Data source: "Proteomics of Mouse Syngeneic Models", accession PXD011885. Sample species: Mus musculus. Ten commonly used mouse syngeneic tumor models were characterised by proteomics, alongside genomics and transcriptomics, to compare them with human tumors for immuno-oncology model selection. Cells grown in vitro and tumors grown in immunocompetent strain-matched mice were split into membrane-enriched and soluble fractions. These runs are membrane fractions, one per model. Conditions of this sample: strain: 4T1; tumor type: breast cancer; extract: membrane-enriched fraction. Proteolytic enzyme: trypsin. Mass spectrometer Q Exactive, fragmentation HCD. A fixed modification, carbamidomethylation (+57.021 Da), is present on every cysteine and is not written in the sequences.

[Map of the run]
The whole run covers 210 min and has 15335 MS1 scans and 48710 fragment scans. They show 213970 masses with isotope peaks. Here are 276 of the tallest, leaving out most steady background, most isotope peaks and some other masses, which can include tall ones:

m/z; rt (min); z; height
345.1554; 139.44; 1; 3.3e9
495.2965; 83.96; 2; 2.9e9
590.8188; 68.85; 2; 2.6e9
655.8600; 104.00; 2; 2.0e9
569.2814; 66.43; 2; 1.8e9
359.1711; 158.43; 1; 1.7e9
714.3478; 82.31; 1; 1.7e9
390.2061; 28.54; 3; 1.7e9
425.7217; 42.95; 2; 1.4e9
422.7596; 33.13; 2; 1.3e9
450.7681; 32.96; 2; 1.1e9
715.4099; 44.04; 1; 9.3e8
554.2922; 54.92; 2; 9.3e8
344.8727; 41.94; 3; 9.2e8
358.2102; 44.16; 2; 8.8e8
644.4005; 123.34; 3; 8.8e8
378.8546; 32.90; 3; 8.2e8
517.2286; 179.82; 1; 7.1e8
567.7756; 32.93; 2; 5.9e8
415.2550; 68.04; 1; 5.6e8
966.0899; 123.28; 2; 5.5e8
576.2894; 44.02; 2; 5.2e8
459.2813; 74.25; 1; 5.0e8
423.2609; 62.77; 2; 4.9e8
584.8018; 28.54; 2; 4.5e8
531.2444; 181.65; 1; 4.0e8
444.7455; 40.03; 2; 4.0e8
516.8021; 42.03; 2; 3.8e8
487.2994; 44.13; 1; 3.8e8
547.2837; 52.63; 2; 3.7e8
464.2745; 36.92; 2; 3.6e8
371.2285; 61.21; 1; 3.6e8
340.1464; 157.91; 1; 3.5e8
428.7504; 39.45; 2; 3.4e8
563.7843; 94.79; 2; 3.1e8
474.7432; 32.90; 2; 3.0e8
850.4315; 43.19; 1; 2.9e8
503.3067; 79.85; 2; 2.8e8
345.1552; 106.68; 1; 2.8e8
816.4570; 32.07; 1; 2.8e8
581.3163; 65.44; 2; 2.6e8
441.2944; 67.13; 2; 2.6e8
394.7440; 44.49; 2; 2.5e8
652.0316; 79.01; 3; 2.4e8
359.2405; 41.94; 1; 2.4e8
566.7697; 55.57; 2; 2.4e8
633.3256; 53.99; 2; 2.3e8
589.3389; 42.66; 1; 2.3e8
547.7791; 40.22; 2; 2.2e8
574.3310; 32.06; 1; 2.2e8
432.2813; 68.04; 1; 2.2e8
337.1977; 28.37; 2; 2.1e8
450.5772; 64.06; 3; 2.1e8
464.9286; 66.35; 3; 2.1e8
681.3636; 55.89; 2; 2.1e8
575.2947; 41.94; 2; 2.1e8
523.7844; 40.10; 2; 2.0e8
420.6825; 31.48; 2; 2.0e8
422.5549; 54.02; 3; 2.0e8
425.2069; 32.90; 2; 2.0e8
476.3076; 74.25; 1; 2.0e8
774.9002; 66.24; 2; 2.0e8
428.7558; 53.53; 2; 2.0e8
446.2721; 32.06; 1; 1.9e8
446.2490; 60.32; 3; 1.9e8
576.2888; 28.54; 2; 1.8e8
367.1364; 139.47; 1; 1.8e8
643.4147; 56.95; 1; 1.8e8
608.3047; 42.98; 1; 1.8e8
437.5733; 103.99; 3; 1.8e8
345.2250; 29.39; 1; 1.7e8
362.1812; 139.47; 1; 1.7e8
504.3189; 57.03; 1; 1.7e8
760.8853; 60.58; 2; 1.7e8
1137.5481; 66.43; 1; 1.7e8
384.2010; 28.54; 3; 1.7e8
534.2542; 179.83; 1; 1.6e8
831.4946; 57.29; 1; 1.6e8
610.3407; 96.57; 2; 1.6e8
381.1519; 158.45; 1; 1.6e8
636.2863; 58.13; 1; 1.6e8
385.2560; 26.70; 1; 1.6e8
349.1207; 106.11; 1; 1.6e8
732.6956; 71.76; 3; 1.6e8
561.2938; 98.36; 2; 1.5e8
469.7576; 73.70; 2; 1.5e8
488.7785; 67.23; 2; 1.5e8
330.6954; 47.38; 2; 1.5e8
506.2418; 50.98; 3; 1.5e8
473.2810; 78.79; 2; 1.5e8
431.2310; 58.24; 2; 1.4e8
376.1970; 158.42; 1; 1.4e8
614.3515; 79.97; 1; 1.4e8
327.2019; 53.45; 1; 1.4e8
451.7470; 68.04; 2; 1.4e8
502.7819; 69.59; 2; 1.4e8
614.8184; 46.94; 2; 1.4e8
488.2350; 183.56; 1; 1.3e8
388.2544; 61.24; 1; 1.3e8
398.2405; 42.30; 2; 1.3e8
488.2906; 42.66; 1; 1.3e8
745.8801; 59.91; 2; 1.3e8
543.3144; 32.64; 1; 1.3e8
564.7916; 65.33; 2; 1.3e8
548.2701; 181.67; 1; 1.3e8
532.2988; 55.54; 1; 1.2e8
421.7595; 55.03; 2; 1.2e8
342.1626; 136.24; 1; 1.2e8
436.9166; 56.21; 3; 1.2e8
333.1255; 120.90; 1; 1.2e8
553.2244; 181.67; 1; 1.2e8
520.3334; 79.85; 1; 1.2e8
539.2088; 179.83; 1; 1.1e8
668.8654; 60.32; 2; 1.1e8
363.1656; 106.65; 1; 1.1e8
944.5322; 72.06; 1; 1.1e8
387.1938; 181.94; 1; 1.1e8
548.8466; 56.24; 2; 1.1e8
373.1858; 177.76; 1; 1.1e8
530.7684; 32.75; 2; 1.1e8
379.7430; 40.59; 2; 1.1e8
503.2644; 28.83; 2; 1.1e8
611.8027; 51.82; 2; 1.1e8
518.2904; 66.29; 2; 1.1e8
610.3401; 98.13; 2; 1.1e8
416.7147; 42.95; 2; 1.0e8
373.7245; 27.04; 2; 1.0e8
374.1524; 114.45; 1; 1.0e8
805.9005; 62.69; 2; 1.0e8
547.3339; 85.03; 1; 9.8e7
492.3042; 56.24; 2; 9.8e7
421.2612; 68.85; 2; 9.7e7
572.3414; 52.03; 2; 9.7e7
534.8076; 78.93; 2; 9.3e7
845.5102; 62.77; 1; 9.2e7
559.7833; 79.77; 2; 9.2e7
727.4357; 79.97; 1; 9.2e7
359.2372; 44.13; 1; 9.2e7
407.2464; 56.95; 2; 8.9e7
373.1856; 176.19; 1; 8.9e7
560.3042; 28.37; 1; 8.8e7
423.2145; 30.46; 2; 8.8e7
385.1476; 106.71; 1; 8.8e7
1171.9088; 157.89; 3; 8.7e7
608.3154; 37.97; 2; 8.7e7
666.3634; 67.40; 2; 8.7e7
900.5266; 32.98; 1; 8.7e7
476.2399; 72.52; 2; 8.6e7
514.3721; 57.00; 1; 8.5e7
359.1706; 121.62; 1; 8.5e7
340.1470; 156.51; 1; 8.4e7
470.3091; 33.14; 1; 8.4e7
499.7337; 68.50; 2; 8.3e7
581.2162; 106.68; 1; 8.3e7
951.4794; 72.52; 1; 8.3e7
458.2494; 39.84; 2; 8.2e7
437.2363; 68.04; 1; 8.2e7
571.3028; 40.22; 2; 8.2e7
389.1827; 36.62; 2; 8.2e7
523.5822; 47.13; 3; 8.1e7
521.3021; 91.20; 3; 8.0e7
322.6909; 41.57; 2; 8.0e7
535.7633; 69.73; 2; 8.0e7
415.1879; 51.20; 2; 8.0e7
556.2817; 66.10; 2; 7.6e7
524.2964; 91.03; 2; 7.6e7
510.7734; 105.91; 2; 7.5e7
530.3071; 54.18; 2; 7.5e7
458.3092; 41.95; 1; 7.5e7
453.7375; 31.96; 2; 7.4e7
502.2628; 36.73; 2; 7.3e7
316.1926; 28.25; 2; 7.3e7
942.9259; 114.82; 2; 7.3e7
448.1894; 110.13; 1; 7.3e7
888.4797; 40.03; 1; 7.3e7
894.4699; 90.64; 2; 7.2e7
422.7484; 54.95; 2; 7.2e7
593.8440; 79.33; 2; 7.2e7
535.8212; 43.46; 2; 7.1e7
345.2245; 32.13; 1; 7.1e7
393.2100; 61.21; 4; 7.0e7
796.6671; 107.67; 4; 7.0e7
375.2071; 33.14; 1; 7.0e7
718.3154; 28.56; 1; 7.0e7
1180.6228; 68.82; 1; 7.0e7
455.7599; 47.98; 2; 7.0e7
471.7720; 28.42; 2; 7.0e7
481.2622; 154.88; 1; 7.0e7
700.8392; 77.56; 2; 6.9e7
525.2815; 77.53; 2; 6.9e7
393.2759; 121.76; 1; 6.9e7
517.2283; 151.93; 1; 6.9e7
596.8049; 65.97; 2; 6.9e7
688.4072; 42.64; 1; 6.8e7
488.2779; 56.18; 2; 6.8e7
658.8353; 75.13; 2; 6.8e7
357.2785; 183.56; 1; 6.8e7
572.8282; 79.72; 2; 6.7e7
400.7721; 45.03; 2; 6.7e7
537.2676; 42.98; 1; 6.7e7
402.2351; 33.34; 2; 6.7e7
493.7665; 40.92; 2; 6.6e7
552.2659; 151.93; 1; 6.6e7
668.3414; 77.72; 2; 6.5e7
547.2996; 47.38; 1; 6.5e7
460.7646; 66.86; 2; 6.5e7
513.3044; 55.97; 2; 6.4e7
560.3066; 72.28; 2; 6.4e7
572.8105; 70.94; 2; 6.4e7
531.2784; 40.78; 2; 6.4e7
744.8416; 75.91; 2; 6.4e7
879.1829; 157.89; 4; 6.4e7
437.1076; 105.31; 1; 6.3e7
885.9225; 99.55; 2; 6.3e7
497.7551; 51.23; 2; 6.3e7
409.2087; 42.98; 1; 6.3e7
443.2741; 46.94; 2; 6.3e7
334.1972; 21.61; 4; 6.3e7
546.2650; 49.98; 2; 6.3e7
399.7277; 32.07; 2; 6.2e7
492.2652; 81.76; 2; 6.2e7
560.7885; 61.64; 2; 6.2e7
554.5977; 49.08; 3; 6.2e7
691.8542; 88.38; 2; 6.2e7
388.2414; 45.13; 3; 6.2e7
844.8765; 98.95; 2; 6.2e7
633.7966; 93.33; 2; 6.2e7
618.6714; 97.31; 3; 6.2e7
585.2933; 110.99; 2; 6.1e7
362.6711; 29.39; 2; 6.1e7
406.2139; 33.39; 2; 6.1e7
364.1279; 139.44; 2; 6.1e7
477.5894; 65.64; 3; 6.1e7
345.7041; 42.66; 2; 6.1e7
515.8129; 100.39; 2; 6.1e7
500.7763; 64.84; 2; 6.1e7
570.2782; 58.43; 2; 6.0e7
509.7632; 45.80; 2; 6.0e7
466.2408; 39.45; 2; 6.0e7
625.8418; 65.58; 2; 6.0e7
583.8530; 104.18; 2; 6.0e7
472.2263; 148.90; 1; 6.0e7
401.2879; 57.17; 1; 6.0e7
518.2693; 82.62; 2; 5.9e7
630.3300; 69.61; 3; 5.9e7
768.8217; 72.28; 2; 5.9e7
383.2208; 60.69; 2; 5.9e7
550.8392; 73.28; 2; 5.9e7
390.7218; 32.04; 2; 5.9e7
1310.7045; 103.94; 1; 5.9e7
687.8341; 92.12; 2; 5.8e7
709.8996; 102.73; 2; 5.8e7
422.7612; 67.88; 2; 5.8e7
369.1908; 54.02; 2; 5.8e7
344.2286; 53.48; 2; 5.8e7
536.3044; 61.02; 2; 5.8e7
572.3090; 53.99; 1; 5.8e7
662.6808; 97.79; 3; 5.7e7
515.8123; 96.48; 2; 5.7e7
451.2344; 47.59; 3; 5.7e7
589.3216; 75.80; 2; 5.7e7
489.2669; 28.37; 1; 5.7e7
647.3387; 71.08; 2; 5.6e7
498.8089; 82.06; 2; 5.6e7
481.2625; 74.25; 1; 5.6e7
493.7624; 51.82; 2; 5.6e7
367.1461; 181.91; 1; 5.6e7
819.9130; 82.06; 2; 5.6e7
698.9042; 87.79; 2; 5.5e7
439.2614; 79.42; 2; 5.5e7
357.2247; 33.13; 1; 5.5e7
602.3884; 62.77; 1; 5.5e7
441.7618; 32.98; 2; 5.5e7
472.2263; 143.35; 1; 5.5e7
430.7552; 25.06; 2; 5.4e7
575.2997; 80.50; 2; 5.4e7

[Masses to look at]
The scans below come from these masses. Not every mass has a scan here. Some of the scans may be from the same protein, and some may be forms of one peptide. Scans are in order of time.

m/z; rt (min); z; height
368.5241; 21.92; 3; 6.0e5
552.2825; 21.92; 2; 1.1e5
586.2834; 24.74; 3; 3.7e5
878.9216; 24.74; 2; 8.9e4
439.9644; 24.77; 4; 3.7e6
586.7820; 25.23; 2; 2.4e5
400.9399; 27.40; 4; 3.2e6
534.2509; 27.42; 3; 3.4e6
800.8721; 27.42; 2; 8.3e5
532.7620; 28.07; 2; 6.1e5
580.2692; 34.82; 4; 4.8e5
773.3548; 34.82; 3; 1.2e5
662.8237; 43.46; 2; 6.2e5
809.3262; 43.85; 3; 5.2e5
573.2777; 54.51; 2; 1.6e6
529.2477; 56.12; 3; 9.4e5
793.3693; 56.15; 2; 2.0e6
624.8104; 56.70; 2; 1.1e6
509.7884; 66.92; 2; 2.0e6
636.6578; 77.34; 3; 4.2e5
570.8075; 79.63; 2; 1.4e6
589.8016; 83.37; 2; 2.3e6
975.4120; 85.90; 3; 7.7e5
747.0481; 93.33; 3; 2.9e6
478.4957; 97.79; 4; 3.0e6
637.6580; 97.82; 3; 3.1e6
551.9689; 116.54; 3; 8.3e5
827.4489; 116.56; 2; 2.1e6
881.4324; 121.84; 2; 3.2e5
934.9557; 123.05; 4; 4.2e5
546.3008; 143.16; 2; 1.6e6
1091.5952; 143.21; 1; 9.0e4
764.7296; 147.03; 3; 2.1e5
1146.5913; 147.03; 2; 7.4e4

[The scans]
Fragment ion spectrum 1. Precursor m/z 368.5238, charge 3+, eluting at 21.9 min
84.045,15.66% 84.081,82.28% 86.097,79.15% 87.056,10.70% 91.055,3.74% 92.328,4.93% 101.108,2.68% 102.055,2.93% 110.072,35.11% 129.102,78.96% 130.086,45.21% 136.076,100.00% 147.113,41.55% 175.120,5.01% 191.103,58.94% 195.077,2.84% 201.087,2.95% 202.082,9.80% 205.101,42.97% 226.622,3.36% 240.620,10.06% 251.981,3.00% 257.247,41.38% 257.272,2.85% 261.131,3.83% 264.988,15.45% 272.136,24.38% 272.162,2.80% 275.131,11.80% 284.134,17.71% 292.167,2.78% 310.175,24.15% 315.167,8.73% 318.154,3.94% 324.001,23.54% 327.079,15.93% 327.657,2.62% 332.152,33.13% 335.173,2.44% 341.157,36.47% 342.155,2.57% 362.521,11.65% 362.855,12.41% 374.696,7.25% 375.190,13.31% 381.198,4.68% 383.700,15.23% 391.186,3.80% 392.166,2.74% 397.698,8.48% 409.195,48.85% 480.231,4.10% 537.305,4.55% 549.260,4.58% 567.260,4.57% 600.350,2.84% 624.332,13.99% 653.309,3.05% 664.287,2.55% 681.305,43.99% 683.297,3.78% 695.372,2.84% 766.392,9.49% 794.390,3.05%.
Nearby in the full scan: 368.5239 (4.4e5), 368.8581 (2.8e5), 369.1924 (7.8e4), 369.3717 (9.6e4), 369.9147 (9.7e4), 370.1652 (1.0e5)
Suggested sequence: RDHASNIYK (0.90)
Protein: CD151 antigen (Cd151, O35566)
Interpreted peaks:
ion	m/z
immonium Y	136.076
immonium K-NH3	84.081
immonium L/I	86.097
y1-H2O	129.102
b3	409.195
y1-NH3	130.086
b6	681.305
b3++	205.101
y1	147.113
b6++	341.157
immonium H	110.072
b6-H2O++	332.152
b2	272.136
y2	310.175
b5++	284.134
y5	624.332
precursor-H2O+++ isotope	362.855
b5-H2O++	275.131
precursor-H2O+++	362.521
immonium N	87.056
b4++	240.620
int SN	202.082
a7	766.392
int SNI	315.167
b7++	397.698
a3	381.198
b5	567.260
y4	537.305
b4	480.231
b3-H2O	391.186
b7	794.390
a6	653.309
y6	695.372
y2-H2O	292.167
b3-NH3	392.166
immonium K	101.108

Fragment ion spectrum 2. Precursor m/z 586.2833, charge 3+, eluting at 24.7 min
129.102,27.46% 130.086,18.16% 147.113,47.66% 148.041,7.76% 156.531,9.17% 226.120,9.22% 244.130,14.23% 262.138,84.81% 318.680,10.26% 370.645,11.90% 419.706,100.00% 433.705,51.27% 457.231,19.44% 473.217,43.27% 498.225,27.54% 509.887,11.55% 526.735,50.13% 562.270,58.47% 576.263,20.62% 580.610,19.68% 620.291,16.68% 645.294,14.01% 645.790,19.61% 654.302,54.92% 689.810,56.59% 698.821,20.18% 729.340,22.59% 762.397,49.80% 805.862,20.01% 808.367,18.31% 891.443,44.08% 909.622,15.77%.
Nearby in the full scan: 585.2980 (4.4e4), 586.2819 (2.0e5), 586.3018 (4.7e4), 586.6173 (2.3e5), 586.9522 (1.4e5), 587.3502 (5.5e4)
Suggested sequence: RYHQSGHEGVSSAVDK (0.99)
Protein: CD151 antigen (Cd151, O35566)
Interpreted peaks:
ion	m/z
y2	262.138
b13-H2O++	689.810
b5-H2O	654.302
b7++	433.705
b9++	526.735
y8	762.397
y1	147.113
y9	891.443
b8++	498.225
y1-H2O	129.102
b6	729.340
b10++	576.263
b13++	698.821
b15++	805.862
precursor-NH3+++	580.610
b3	457.231
y1-NH3	130.086
y2-H2O	244.130

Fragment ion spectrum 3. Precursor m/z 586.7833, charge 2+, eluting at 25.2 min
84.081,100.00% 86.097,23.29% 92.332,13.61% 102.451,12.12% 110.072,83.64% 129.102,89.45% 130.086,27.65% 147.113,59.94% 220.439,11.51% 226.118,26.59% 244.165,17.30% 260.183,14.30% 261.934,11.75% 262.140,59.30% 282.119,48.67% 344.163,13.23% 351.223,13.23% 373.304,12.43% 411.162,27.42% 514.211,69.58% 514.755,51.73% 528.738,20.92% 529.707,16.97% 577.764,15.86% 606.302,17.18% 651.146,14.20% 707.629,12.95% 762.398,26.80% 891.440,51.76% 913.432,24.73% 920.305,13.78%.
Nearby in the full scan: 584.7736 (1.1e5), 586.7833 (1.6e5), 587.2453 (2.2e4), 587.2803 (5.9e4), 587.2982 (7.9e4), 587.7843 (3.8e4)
Relative to scan 2, the neutral mass is about 584.28 Da lighter. Recurring here: scan 2's y1, y2, y8 and y9.
Suggested sequence: SGHEGVSSAVDK (0.99)
Protein: CD151 antigen (Cd151, O35566)
Interpreted peaks:
ion	m/z
immonium K-NH3	84.081
y1-H2O	129.102
immonium H	110.072
y1	147.113
y2	262.140
y9	891.440
y10++	514.755
b3	282.119
y1-NH3	130.086
b4	411.162
y8	762.398

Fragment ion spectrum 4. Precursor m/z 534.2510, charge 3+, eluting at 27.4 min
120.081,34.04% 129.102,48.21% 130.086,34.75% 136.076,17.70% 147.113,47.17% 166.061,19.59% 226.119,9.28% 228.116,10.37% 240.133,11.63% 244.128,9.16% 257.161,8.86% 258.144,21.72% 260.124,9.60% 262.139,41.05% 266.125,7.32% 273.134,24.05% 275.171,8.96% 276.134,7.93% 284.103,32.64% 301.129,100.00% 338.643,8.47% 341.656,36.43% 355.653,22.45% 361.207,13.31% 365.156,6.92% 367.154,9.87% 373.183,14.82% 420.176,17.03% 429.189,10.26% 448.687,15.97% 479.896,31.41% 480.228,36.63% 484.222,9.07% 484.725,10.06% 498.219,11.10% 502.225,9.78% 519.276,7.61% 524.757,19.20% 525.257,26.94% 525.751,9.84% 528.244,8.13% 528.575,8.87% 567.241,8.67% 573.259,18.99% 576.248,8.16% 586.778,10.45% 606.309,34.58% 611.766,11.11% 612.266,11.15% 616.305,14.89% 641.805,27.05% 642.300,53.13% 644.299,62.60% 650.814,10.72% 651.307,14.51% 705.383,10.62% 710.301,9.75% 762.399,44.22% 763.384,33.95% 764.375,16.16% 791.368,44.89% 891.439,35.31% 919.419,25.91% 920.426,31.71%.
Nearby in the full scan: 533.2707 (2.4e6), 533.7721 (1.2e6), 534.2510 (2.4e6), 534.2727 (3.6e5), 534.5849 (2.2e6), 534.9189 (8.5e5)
Compared with scan 2, this peptide measures about 156.10 Da lighter. Shared peaks include that scan's y1, y2, y8 and y9. Shifted by that mass, divided by the ion's charge: scan 2's b3 to 301.129 (b2 here), b7++ to 355.653 (b6++ here), b8++ to 420.176 (b7++ here), b9++ to 448.687 (b8++ here), b10++ to 498.219 (b9++ here).
Suggested sequence: YHQSGHEGVSSAVDK (0.99)
Protein: CD151 antigen (Cd151, O35566)
Interpreted peaks:
ion	m/z
b2	301.129
y13-NH3++	642.300
y1-H2O	129.102
y1	147.113
y8	762.399
y2	262.139
y14+++ isotope	480.228
y9	891.439
y1-NH3	130.086
y6	606.309
y14+++	479.896
y13-H2O++	641.805
a2	273.134
b6++	355.653
int SAV	258.144
immonium Y	136.076
b7++	420.176
b8++	448.687
y3	361.207
int SAV-H2O	240.133
b12-H2O++ isotope	612.266
b12-H2O++	611.766
b9++	498.219
y13++	650.814
y7	705.383
y12++	586.778
b3	429.189
b6	710.301
y2-H2O	244.128
precursor-NH3+++	528.575
b11-H2O++	576.248
precursor-H2O+++	528.244
y5	519.276
int HQ	266.125

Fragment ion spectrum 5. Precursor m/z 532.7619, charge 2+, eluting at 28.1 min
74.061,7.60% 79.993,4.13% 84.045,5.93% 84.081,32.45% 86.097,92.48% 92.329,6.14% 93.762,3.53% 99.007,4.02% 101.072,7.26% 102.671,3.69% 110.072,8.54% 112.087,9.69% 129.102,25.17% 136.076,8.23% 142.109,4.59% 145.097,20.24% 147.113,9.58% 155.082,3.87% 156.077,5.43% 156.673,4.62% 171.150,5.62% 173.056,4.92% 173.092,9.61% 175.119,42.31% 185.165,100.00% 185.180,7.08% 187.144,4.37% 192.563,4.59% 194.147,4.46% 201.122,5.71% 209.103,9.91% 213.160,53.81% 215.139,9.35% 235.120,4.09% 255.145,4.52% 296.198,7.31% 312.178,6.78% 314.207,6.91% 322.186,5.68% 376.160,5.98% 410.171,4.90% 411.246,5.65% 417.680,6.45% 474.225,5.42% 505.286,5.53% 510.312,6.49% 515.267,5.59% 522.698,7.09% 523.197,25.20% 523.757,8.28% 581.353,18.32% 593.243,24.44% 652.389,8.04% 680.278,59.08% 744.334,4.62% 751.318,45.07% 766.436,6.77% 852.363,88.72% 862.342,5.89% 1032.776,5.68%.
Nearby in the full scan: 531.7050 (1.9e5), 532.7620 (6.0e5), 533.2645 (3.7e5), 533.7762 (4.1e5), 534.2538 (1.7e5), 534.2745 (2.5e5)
Suggested sequence: VLTASGNSCR (0.99)
Protein: THO complex subunit 6 homolog (Thoc6, Q5U4D9)
Interpreted peaks:
ion	m/z
a2	185.165
immonium L/I	86.097
y8	852.363
y6	680.278
b2	213.160
y7	751.318
y1	175.119
y5	593.243
int TA-CO	145.097
immonium R-NH3	112.087
int TA	173.092
int LT	215.139
precursor-H2O++	523.757
immonium T	74.061
b3-H2O	296.198
b3	314.207
y8-H2O++	417.680
y7++	376.160
y9-H2O++	474.225
int LT-CO	187.144
int TA-H2O	155.082

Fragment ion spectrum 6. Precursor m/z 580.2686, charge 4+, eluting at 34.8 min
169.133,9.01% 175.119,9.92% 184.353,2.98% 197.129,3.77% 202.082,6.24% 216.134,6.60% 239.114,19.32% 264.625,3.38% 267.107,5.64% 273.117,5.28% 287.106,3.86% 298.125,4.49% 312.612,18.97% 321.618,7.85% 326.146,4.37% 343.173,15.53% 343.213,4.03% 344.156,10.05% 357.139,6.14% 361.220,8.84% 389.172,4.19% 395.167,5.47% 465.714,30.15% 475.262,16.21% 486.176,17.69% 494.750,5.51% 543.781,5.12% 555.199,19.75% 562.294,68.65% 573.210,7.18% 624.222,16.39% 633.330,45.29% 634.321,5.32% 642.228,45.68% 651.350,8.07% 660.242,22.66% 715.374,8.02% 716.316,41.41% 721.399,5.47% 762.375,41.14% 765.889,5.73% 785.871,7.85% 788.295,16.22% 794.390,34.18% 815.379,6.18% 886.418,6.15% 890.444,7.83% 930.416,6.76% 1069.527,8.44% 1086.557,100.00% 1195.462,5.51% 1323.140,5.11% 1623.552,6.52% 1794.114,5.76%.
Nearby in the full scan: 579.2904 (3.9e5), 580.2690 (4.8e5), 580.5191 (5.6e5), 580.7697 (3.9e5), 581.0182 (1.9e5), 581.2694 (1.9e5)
Suggested sequence: HTSCSSAGNDSKPVQEASNVSR (0.99)
Protein: Stromal interaction molecule 2 (Stim2, P83093)
Interpreted peaks:
ion	m/z
y10	1086.557
y5	562.294
b6-H2O	642.228
y6	633.330
y7	762.375
y15++	794.390
b6	660.242
b5-H2O	555.199
b2	239.114
b4	486.176
b8	788.295
y4	475.262
y1	175.119
int PV-CO	169.133
y3	361.220
y10-NH3	1069.527
y12++	651.350
b6-H2O++	321.618
y15-NH3++	785.871
y8	890.444
b5	573.210
int SK	216.134
int SN	202.082
b7-H2O++	357.139
y10++	543.781
b3	326.146
y3-H2O	343.213
b5++	287.106
int PV	197.129

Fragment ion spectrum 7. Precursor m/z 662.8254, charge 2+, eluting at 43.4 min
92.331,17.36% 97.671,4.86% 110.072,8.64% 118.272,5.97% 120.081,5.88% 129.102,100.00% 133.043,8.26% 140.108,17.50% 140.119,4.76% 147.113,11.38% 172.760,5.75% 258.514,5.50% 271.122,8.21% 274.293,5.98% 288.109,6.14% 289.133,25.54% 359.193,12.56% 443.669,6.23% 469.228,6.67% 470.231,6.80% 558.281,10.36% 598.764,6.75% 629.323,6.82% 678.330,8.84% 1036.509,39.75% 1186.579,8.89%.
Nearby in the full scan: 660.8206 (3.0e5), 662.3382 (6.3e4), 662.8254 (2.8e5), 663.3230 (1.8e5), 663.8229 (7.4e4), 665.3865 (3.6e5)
Suggested sequence: KCPFYAAQPDK (0.99)
Protein: Heme oxygenase 2 (Hmox2, O70252)
Interpreted peaks:
ion	m/z
y1-H2O	129.102
y9	1036.509
b2	289.133
y3	359.193
y1	147.113
y5	558.281
immonium C(cam)	133.043
b2-H2O	271.122
y6	629.323
y8++	470.231
y10++	598.764
immonium F	120.081

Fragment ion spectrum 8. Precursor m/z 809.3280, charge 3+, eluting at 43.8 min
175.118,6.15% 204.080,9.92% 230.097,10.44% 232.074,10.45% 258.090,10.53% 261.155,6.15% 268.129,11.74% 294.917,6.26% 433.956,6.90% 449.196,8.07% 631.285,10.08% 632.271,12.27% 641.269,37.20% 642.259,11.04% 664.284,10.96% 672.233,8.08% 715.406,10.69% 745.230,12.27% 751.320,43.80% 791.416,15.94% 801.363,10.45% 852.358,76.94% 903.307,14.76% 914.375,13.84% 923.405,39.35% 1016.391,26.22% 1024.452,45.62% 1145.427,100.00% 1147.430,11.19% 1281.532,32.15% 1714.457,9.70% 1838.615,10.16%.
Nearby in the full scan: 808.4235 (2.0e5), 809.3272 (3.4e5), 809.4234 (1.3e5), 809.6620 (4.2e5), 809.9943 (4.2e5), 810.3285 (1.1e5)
Suggested sequence: CASCEHGTLEPCTATSNTNCR (0.99)
Protein: Tumor necrosis factor receptor superfamily member 6 (Fas, P25446)
Interpreted peaks:
ion	m/z
b10	1145.427
y7	852.358
y9	1024.452
y6	751.320
y8	923.405
y11++	641.269
y11	1281.532
b9	1016.391
b8	903.307
y11-H2O++	632.271
b6	745.230
y5	664.284
int PC	258.090
b2	232.074
int PC-CO	230.097
a2	204.080
y3	449.196
y1	175.118

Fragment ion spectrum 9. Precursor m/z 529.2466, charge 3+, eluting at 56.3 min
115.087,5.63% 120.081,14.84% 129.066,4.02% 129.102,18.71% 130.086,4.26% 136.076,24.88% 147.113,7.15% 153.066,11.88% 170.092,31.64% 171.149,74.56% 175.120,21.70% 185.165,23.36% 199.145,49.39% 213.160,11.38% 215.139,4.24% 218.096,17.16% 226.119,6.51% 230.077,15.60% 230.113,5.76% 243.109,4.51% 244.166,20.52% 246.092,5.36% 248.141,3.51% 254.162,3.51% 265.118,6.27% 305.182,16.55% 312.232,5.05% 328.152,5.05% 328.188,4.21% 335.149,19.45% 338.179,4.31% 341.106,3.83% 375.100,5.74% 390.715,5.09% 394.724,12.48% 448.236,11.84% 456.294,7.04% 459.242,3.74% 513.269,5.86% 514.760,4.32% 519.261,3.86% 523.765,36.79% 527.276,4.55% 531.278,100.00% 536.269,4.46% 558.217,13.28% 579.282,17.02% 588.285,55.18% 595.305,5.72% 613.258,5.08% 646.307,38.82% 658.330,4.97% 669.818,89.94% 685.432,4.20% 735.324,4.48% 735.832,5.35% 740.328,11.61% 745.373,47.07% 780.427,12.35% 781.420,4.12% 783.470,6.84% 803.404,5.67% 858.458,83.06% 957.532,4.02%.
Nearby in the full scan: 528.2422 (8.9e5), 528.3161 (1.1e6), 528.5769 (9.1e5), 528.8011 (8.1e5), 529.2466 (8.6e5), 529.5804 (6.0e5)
Suggested sequence: NQDEAPQSGMNGLPK (0.90)
Protein: Sarcoplasmic/endoplasmic reticulum calcium ATPase regulator ARLN (Arln, Q99M08)
Interpreted peaks:
ion	m/z
y2	244.166
y1-H2O	129.102
b5	558.217
y1	147.113
y8	803.404
b2	243.109
y10++	514.760
y1-NH3	130.086
b3-NH3	341.106

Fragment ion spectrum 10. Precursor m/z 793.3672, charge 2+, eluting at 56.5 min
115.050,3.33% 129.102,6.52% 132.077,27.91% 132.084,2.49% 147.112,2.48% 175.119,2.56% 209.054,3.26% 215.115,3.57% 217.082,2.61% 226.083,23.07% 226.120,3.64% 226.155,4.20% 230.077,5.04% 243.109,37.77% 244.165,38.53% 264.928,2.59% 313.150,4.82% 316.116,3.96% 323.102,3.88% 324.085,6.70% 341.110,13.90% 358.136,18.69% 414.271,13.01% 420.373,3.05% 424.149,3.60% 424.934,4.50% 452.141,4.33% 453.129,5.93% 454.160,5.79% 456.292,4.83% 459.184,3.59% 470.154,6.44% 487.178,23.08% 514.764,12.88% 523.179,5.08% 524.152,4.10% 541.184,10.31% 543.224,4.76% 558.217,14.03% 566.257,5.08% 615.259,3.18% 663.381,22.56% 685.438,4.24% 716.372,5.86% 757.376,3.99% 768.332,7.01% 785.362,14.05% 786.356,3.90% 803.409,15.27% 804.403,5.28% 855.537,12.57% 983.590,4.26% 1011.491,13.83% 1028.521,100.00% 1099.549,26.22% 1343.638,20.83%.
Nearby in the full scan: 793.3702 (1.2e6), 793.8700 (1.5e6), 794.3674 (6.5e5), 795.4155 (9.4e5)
The same neutral mass as scan 9, in a different charge state and at about the same time. The peaks in common include that scan's b2, b5, y1, y2, y8 and y10++.
Suggested sequence: NQDEAPQSGMNGLPK (0.99)
Protein: Sarcoplasmic/endoplasmic reticulum calcium ATPase regulator ARLN (Arln, Q99M08)
Interpreted peaks:
ion	m/z
y10	1028.521
y2	244.165
b2	243.109
y11	1099.549
b4	487.178
b2-NH3	226.083
y13	1343.638
b3	358.136
y8	803.409
b5	558.217
b3-NH3	341.110
y10-NH3	1011.491
y4	414.271
y10++	514.764
b5-NH3	541.184
y1-H2O	129.102
b4-NH3	470.154
y7	716.372
int PQS	313.150
y2-H2O	226.155
int DEA	316.116
int PQ	226.120
a4	459.184
a2	215.115
int PQSGMN	615.259
y1	147.112

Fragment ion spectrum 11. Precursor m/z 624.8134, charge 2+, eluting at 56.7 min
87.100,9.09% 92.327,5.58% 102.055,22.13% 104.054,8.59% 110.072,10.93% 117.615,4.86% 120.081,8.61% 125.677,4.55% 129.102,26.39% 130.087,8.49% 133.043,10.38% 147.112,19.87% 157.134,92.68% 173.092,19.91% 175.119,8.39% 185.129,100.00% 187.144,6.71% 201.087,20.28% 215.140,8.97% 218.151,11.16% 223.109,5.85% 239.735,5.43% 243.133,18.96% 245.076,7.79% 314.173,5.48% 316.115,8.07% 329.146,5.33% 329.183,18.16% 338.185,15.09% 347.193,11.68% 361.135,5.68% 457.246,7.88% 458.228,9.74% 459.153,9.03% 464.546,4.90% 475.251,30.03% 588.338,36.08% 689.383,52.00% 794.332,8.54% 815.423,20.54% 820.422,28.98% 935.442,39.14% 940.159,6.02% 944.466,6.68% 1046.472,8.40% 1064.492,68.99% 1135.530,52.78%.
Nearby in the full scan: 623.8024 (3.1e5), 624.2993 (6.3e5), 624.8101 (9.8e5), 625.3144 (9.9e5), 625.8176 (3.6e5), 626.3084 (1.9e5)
Suggested sequence: IAEDMTIQEAK (0.99)
Protein: Tumor necrosis factor receptor superfamily member 6 (Fas, P25446)
Interpreted peaks:
ion	m/z
b2	185.129
a2	157.134
y9	1064.492
y10	1135.530
y6	689.383
y8	935.442
y5	588.338
y4	475.251
y7	820.422
y1-H2O	129.102
immonium E	102.055
int AE	201.087
int AE-CO	173.092
y1	147.112
y3-H2O	329.183
y3	347.193
y2	218.151
y4-NH3	458.228
int TI	215.140
immonium M	104.054
y1-NH3	130.087
y9-H2O	1046.472
int AED	316.115
y4-H2O	457.246
int ED	245.076
int TI-CO	187.144
b3	314.173
int QEA	329.146

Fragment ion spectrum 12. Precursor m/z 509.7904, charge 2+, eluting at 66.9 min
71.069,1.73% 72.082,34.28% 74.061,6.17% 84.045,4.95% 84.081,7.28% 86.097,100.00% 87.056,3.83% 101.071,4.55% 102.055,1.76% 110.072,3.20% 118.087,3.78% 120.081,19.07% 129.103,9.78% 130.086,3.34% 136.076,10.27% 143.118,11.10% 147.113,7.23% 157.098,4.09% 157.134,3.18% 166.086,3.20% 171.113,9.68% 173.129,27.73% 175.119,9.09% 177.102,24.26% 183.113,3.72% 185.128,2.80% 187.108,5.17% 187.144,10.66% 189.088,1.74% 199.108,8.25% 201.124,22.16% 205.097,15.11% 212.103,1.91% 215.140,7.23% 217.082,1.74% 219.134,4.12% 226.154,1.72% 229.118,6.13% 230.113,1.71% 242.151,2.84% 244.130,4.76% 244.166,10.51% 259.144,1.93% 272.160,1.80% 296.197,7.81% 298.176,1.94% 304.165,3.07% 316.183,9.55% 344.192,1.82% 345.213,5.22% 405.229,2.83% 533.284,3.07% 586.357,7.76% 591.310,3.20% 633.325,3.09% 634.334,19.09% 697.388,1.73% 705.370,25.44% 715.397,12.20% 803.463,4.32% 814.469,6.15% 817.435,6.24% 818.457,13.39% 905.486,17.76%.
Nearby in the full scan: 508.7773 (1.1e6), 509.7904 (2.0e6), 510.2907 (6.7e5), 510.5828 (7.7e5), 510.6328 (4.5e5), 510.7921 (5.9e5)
Suggested sequence: ISLATQMVR (0.99)
Protein: T-complex protein 1 subunit epsilon (Cct5, P80316)
Interpreted peaks:
ion	m/z
immonium L/I	86.097
immonium V	72.082
a2	173.129
y6	705.370
b2	201.124
y5	634.334
y8	905.486
y7	818.457
y1	175.119
b3-H2O	296.197
immonium T	74.061
immonium Q-NH3	84.045
immonium Q	101.071
b2-H2O	183.113
int LA-CO	157.134
y4	533.284
y3	405.229
int LA	185.128
int TQ-H2O	212.103
int SLA	272.160
int TQ	230.113

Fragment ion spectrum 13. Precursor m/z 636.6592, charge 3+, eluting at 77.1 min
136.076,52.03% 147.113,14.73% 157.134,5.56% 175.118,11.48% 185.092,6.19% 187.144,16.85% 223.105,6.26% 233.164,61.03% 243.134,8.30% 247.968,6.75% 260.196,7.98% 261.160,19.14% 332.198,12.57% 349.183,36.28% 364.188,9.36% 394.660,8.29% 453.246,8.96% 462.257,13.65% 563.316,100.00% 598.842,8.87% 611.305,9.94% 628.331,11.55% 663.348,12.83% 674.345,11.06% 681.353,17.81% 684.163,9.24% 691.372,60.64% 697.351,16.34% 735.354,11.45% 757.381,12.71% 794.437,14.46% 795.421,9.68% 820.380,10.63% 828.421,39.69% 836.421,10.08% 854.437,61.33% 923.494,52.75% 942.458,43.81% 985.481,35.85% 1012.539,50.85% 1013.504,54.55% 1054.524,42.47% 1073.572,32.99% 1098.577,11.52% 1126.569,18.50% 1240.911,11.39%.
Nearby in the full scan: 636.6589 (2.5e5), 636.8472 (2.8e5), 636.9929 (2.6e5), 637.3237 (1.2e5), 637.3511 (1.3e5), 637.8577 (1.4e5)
Suggested sequence: KPSPPSSLEMYQTLSSR (0.99)
Protein: Stromal interaction molecule 2 (Stim2, P83093)
Interpreted peaks:
ion	m/z
y5	563.316
y7	854.437
y6	691.372
b9	923.494
immonium Y	136.076
b10	1054.524
y3	349.183
y8	985.481
b7	681.353
b8	794.437
b7-H2O	663.348
y1	175.118
y6-NH3	674.345
y7-H2O	836.421
int PPSSLE	611.305
b9-H2O++	453.246
int LE	243.134
int PS	185.092

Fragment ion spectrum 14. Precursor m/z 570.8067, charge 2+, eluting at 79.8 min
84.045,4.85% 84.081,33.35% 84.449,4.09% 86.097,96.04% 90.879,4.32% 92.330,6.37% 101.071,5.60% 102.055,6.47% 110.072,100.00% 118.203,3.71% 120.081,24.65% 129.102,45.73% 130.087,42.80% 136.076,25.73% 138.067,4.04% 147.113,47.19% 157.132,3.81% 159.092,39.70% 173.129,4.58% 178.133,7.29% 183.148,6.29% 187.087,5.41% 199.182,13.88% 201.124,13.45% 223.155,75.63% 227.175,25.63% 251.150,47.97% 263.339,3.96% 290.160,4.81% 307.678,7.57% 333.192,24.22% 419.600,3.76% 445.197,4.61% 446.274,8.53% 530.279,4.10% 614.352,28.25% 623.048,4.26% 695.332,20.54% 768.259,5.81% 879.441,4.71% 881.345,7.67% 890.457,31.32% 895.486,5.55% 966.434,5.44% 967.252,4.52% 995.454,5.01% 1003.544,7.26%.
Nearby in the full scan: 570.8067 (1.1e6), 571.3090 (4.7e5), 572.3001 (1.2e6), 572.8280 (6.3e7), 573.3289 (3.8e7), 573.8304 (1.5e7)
Suggested sequence: HITVEDLWK (0.99)
Protein: Stromal interaction molecule 2 (Stim2, P83093)
Interpreted peaks:
ion	m/z
immonium H	110.072
immonium L/I	86.097
a2	223.155
b2	251.150
y1	147.113
y1-H2O	129.102
y1-NH3	130.087
immonium W	159.092
immonium K-NH3	84.081
y7	890.457
y2	333.192
b6	695.332
int TV	201.124
y3	446.274
y8	1003.544
immonium E	102.055
immonium E-H2O	84.045
int TV-CO	173.129

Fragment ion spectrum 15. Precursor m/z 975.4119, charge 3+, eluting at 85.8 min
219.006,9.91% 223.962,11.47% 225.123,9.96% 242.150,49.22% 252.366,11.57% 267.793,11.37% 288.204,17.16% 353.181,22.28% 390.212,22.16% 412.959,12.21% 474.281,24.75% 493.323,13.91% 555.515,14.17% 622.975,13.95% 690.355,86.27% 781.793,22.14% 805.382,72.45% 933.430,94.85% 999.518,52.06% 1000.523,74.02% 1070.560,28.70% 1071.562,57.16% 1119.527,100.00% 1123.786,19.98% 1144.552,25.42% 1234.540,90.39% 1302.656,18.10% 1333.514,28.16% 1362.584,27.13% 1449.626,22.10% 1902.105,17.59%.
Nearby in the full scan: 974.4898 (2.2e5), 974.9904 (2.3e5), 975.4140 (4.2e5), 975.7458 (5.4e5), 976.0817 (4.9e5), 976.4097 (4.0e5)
Suggested sequence: LQQEFHCCGSNNSQDWQDSEWIR (0.90)
Protein: CD151 antigen (Cd151, O35566)
Interpreted peaks:
ion	m/z
y8	1119.527
y7	933.430
y9	1234.540
y5	690.355
y6	805.382
b2	242.150
y21-NH3++	1333.514
y10	1362.584
y3	474.281
b3-NH3	353.181
y11	1449.626
y2	288.204
b2-NH3	225.123

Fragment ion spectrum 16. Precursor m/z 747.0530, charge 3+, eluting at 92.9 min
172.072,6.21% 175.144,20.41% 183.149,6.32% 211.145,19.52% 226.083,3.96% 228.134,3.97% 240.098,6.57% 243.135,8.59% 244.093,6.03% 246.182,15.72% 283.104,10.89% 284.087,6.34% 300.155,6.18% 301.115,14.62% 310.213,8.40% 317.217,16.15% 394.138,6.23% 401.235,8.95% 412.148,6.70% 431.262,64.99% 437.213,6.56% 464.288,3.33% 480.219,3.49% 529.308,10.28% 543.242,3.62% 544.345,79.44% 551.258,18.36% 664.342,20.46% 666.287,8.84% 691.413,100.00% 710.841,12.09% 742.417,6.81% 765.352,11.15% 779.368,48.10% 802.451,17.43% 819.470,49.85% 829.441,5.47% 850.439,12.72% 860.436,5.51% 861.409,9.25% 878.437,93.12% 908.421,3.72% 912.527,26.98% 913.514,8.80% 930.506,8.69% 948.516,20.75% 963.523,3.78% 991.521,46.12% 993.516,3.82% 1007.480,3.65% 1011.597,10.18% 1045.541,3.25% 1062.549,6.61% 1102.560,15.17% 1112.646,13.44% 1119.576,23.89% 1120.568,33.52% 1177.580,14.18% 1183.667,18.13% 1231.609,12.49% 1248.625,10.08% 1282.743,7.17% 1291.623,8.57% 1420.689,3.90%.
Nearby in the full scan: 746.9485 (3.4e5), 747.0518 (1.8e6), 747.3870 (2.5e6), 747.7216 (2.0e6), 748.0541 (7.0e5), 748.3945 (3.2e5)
Suggested sequence: NKDGHINVQELGDVM[Oxidation]KQLGK (0.85)
Protein: Calm5 protein (Calm5, B9EI00)
Interpreted peaks:
ion	m/z
b8	878.437
y7	819.470
b7	779.368
y9	991.521
y7-NH3	802.451
y3	317.217
b11-NH3	1231.609
b13++	710.841
b11	1248.625
b8-NH3	861.409
int ELG	300.155
b8-H2O	860.436
b13	1420.689

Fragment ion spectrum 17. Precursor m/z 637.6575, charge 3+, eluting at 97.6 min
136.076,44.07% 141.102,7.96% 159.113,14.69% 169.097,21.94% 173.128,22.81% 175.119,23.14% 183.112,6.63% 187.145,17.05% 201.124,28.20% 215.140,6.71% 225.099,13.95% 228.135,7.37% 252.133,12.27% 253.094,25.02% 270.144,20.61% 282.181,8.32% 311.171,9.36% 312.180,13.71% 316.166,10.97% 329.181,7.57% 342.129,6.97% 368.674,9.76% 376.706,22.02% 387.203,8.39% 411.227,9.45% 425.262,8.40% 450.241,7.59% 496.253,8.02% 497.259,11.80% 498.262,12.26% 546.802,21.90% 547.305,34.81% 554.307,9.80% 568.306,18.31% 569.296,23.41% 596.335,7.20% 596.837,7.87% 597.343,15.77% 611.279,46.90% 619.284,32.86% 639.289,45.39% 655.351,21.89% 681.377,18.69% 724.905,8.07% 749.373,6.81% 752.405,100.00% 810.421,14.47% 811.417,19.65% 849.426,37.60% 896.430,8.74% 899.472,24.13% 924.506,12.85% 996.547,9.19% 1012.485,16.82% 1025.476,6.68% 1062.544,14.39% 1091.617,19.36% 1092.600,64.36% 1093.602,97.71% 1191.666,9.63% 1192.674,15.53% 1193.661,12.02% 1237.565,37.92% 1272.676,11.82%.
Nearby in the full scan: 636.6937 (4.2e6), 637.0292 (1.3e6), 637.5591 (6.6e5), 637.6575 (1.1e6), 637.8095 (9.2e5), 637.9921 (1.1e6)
Suggested sequence: DHPAFAPLYFPTELHR (0.99)
Protein: Heme oxygenase 2 (Hmox2, O70252)
Interpreted peaks:
ion	m/z
y6	752.405
b6	639.289
immonium Y	136.076
b8	849.426
b2	253.094
y7	899.472
y1	175.119
y6++	376.706
y5	655.351
b9	1012.485
int PAFAPL	597.343
y8	1062.544
a2	225.099
y2	312.180
y10	1272.676
int PAF	316.166
y4	554.307
b7++	368.674
y3	425.262
int PAFA	387.203
int APL	282.181
y7++	450.241
Probable co-eluting peptide: HSTGIDIGDSLTIPDEFTEDEKK (4+), giving b5 496.253, b6 611.279, y6 749.373, y7 896.430, y8 1025.476, y10 1237.565

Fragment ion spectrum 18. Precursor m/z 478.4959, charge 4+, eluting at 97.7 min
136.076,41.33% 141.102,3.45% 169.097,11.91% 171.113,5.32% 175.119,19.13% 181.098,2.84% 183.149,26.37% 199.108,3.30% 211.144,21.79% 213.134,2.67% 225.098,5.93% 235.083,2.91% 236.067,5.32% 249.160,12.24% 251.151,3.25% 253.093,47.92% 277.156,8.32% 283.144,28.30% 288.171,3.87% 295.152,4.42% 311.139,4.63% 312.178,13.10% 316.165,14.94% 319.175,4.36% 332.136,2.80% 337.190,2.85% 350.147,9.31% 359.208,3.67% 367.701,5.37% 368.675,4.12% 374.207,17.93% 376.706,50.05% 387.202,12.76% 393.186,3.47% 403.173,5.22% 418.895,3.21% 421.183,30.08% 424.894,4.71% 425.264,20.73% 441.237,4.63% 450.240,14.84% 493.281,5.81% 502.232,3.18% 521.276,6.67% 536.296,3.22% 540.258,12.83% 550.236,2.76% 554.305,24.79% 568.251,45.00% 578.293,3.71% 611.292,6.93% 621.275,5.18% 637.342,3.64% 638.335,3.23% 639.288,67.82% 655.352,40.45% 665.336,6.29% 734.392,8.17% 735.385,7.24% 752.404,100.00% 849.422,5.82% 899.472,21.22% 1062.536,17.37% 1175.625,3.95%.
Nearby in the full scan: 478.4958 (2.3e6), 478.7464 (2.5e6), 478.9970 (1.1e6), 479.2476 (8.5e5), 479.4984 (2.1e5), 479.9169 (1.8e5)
Same neutral mass as scan 17, in a different charge state and at about the same time. The peaks in common include that scan's y3, y4, y5, y6, y6++, y7, y7++ and y8.
Suggested sequence: DHPAFAPLYFPTELHR (0.99)
Protein: Heme oxygenase 2 (Hmox2, O70252)
Interpreted peaks:
ion	m/z
y6	752.404
b6	639.288
y6++	376.706
b2	253.093
b5	568.251
immonium Y	136.076
y5	655.352
b4	421.183
int PL-CO	183.149
y4	554.305
int PL	211.144
y7	899.472
y3	425.264
y1	175.119
int PLY	374.207
y8	1062.536
int PAF	316.165
y7++	450.240
y2	312.178
a5	540.258
int PAFA	387.202
int LY-CO	249.160
int PA	169.097
b3	350.147
int LY	277.156
y6-H2O	734.392
y6-NH3	735.385
a6	611.292
y13+++	521.276
a2	225.098
b8	849.422
y6-H2O++	367.701
int PT-CO	171.113
b4-H2O	403.173
b6-H2O	621.275
y10+++	424.894
b6-H2O++	311.139
y7-H2O++	441.237
y2-NH3	295.152
y5-H2O++	319.175
b7++	368.675
y9	1175.625
int PTELH	578.293
y5-H2O	637.342
a4	393.186
int PA-CO	141.102
int PT	199.108
int LH	251.151
y4-H2O	536.296
b2-H2O	235.083
int PT-H2O	181.098
b3-H2O	332.136
b5-H2O	550.236
y3++	213.134

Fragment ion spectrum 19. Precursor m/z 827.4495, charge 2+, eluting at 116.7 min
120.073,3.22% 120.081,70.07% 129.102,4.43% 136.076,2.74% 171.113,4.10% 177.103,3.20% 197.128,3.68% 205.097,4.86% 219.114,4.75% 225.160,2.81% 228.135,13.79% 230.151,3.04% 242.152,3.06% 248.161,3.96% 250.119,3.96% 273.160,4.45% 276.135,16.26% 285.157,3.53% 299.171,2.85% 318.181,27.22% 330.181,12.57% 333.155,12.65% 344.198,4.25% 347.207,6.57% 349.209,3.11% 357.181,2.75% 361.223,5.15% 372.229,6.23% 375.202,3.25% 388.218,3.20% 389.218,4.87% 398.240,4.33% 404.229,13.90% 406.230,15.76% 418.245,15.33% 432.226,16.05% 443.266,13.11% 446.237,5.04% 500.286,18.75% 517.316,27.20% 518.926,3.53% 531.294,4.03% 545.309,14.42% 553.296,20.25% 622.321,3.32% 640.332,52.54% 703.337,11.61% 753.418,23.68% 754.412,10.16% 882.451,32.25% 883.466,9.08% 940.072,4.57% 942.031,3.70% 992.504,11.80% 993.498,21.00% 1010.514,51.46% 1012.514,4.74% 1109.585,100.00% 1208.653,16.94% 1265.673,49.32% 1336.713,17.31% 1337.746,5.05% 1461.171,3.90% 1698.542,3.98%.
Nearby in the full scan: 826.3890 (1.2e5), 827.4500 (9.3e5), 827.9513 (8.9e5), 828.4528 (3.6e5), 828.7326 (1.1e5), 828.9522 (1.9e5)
Suggested sequence: LGFAGVVQEISFGTTK (0.99)
Protein: T-complex protein 1 subunit epsilon (Cct5, P80316)
Interpreted peaks:
ion	m/z
y10	1109.585
immonium F	120.081
y6	640.332
y9	1010.514
y12	1265.673
y8	882.451
b3	318.181
a6	517.316
y7	753.418
y9-NH3	993.498
y5	553.296
y13	1336.713
y11	1208.653
int GFA	276.135
y4	406.230
a5	418.245
b6	545.309
int VQ	228.135
int GFAG	333.155
y9-H2O	992.504
b9-H2O	883.466
a4	361.223
b5	446.237
b4	389.218
int GF	205.097
int FA	219.114
y1-H2O	129.102
b2	171.113
y2	248.161
y6-H2O	622.321
int FAGV	375.202
int GF-CO	177.103
y4-H2O	388.218
y3	349.209
y2-H2O	230.151

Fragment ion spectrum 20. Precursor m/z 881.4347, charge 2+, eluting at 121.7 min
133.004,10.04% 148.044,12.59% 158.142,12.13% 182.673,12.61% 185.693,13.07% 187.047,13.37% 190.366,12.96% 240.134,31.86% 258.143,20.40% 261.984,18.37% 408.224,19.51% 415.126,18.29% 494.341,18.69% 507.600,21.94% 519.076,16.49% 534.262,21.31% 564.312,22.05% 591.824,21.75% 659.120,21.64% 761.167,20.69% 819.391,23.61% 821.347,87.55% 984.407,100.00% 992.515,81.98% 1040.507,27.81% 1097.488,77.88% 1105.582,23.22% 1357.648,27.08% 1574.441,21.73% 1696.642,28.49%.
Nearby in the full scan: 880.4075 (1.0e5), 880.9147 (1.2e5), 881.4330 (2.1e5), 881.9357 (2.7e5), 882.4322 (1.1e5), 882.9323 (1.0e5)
Suggested sequence: GSLFFLLYGEECAQK (0.90)
Protein: Armadillo repeat-containing protein 10 (Armc10, Q9D0L7)
Interpreted peaks:
ion	m/z
y8	984.407
y7	821.347
y9	1097.488
b3-H2O	240.134
y11	1357.648
b5-H2O	534.262
b3	258.143
int LFF	408.224

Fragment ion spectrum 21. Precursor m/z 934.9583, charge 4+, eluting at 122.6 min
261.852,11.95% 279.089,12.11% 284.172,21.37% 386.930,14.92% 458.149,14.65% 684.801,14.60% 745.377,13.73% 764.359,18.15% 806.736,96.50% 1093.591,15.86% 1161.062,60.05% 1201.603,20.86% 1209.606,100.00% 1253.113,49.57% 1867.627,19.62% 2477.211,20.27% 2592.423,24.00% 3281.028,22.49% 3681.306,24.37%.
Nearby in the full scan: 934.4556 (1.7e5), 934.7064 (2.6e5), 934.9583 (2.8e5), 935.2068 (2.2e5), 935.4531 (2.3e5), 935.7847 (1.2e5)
Suggested sequence: QALLTDPCMSLSPPCFTEEDRFSLEALQTIHK picked at isotope +2 (0.60)
Protein: Stromal interaction molecule 2 (Stim2, P83093), if the peptide is right
Interpreted peaks:
ion	m/z
y20++	1209.606
y20+++	806.736
y19++	1161.062
y21++	1253.113
y2	284.172

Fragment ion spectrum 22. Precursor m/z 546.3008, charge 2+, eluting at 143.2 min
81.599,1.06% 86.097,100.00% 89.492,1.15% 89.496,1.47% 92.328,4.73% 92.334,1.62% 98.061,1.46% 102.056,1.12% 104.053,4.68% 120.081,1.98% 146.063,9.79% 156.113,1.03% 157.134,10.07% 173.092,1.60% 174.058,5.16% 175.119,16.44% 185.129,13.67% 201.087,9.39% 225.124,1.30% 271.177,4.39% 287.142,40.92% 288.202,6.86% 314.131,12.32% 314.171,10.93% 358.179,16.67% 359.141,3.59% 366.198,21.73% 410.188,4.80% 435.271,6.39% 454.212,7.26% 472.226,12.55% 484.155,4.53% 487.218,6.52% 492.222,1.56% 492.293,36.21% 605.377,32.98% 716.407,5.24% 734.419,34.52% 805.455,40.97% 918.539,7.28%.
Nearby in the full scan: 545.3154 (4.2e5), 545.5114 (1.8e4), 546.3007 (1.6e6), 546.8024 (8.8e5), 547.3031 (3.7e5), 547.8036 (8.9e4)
Suggested sequence: [Acetyl]-MLAELGFIR (0.99)
Protein: Probable ATP-dependent RNA helicase DDX27 (Ddx27, Q921N6)
Interpreted peaks:
ion	m/z
immonium L/I	86.097
y7	805.455
b2	287.142
y4	492.293
y6	734.419
y5	605.377
b3	358.179
y1	175.119
int LA	185.129
int LAE	314.171
int LA-CO	157.134
a1	146.063
int AE	201.087
y8	918.539
y2	288.202
b4	487.218
y3	435.271
y6-H2O	716.407
b1	174.058
immonium M	104.053
y2-NH3	271.177
immonium F	120.081
int AE-CO	173.092
immonium E	102.056

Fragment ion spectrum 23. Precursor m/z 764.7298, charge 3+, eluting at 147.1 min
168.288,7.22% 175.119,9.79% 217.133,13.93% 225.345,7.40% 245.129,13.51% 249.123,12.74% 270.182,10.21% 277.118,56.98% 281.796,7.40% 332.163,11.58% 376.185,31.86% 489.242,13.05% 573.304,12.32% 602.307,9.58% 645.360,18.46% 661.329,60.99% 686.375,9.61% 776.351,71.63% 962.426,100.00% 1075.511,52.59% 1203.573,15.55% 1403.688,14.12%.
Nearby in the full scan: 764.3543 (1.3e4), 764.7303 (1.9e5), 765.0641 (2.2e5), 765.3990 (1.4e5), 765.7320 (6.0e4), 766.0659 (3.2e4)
Suggested sequence: FEVLGVPFSLQLWDTAGQER (0.99)
Protein: Ras-related protein Rab-34 (Rab34, Q64008)
Interpreted peaks:
ion	m/z
y8	962.426
y7	776.351
y6	661.329
b2	277.118
y9	1075.511
b3	376.185
b6	645.360
y10	1203.573
y12	1403.688
int PF-CO	217.133
int PF	245.129
y4	489.242
a2	249.123
int PFSLQ	573.304
int PFS	332.163
int VLG	270.182
y1	175.119

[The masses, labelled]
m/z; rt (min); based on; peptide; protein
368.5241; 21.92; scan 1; RDHASNIYK; Cd151
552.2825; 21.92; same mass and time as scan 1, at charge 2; RDHASNIYK; Cd151
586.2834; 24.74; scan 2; RYHQSGHEGVSSAVDK; Cd151
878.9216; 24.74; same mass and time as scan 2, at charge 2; RYHQSGHEGVSSAVDK; Cd151
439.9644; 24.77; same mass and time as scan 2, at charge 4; RYHQSGHEGVSSAVDK; Cd151
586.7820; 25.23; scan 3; SGHEGVSSAVDK; Cd151
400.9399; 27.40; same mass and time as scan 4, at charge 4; YHQSGHEGVSSAVDK; Cd151
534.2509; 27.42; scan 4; YHQSGHEGVSSAVDK; Cd151
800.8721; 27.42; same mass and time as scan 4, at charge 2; YHQSGHEGVSSAVDK; Cd151
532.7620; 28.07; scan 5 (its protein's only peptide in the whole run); VLTASGNSCR; Thoc6 (rests on one peptide)
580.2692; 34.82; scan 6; HTSCSSAGNDSKPVQEASNVSR; Stim2
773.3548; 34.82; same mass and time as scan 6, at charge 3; HTSCSSAGNDSKPVQEASNVSR; Stim2
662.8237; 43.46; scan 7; KCPFYAAQPDK; Hmox2
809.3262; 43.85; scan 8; CASCEHGTLEPCTATSNTNCR; Fas
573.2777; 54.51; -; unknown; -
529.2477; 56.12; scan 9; NQDEAPQSGMNGLPK; Arln
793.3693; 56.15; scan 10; NQDEAPQSGMNGLPK; Arln
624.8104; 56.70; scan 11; IAEDMTIQEAK; Fas
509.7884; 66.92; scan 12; ISLATQMVR; Cct5
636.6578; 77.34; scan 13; KPSPPSSLEMYQTLSSR; Stim2
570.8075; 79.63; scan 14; HITVEDLWK; Stim2
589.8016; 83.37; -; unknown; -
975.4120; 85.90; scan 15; LQQEFHCCGSNNSQDWQDSEWIR; Cd151
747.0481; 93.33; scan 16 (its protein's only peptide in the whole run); NKDGHINVQELGDVM[Oxidation]KQLGK; Calm5 (rests on one peptide)
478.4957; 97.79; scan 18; DHPAFAPLYFPTELHR; Hmox2
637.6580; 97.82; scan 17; DHPAFAPLYFPTELHR; Hmox2
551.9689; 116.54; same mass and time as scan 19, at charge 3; LGFAGVVQEISFGTTK; Cct5
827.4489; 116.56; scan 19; LGFAGVVQEISFGTTK; Cct5
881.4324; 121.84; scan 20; GSLFFLLYGEECAQK; Armc10
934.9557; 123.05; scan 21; QALLTDPCMSLSPPCFTEEDRFSLEALQTIHK picked at isotope +2 (uncertain); Stim2, if the peptide is right
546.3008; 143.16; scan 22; [Acetyl]-MLAELGFIR; Ddx27
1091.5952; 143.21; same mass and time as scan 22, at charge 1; [Acetyl]-MLAELGFIR; Ddx27
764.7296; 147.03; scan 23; FEVLGVPFSLQLWDTAGQER; Rab34
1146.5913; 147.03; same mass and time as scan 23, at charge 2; FEVLGVPFSLQLWDTAGQER; Rab34

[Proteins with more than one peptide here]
- Scans 1, 2, 3, 4 and 15: 5 peptides of CD151 antigen (Cd151, O35566). These scans cover residues 133-171 and 195-203 of its 253 residues.
- Scans 6, 13 and 14: 3 peptides of Stromal interaction molecule 2 (Stim2, P83093). These scans cover residues 118-126, 607-623 and 695-716 of its 746 residues. Scan 21 may belong here too.
- Scans 7, 17 and 18: 2 peptides of Heme oxygenase 2 (Hmox2, O70252). These scans cover residues 89-104 and 263-273 of its 315 residues.
- Scans 8 and 11: 2 peptides of Tumor necrosis factor receptor superfamily member 6 (Fas, P25446). These scans cover residues 142-162 and 228-238 of its 327 residues.
- Scans 12 and 19: 2 peptides of T-complex protein 1 subunit epsilon (Cct5, P80316). These scans cover residues 353-368 and 517-525 of its 541 residues.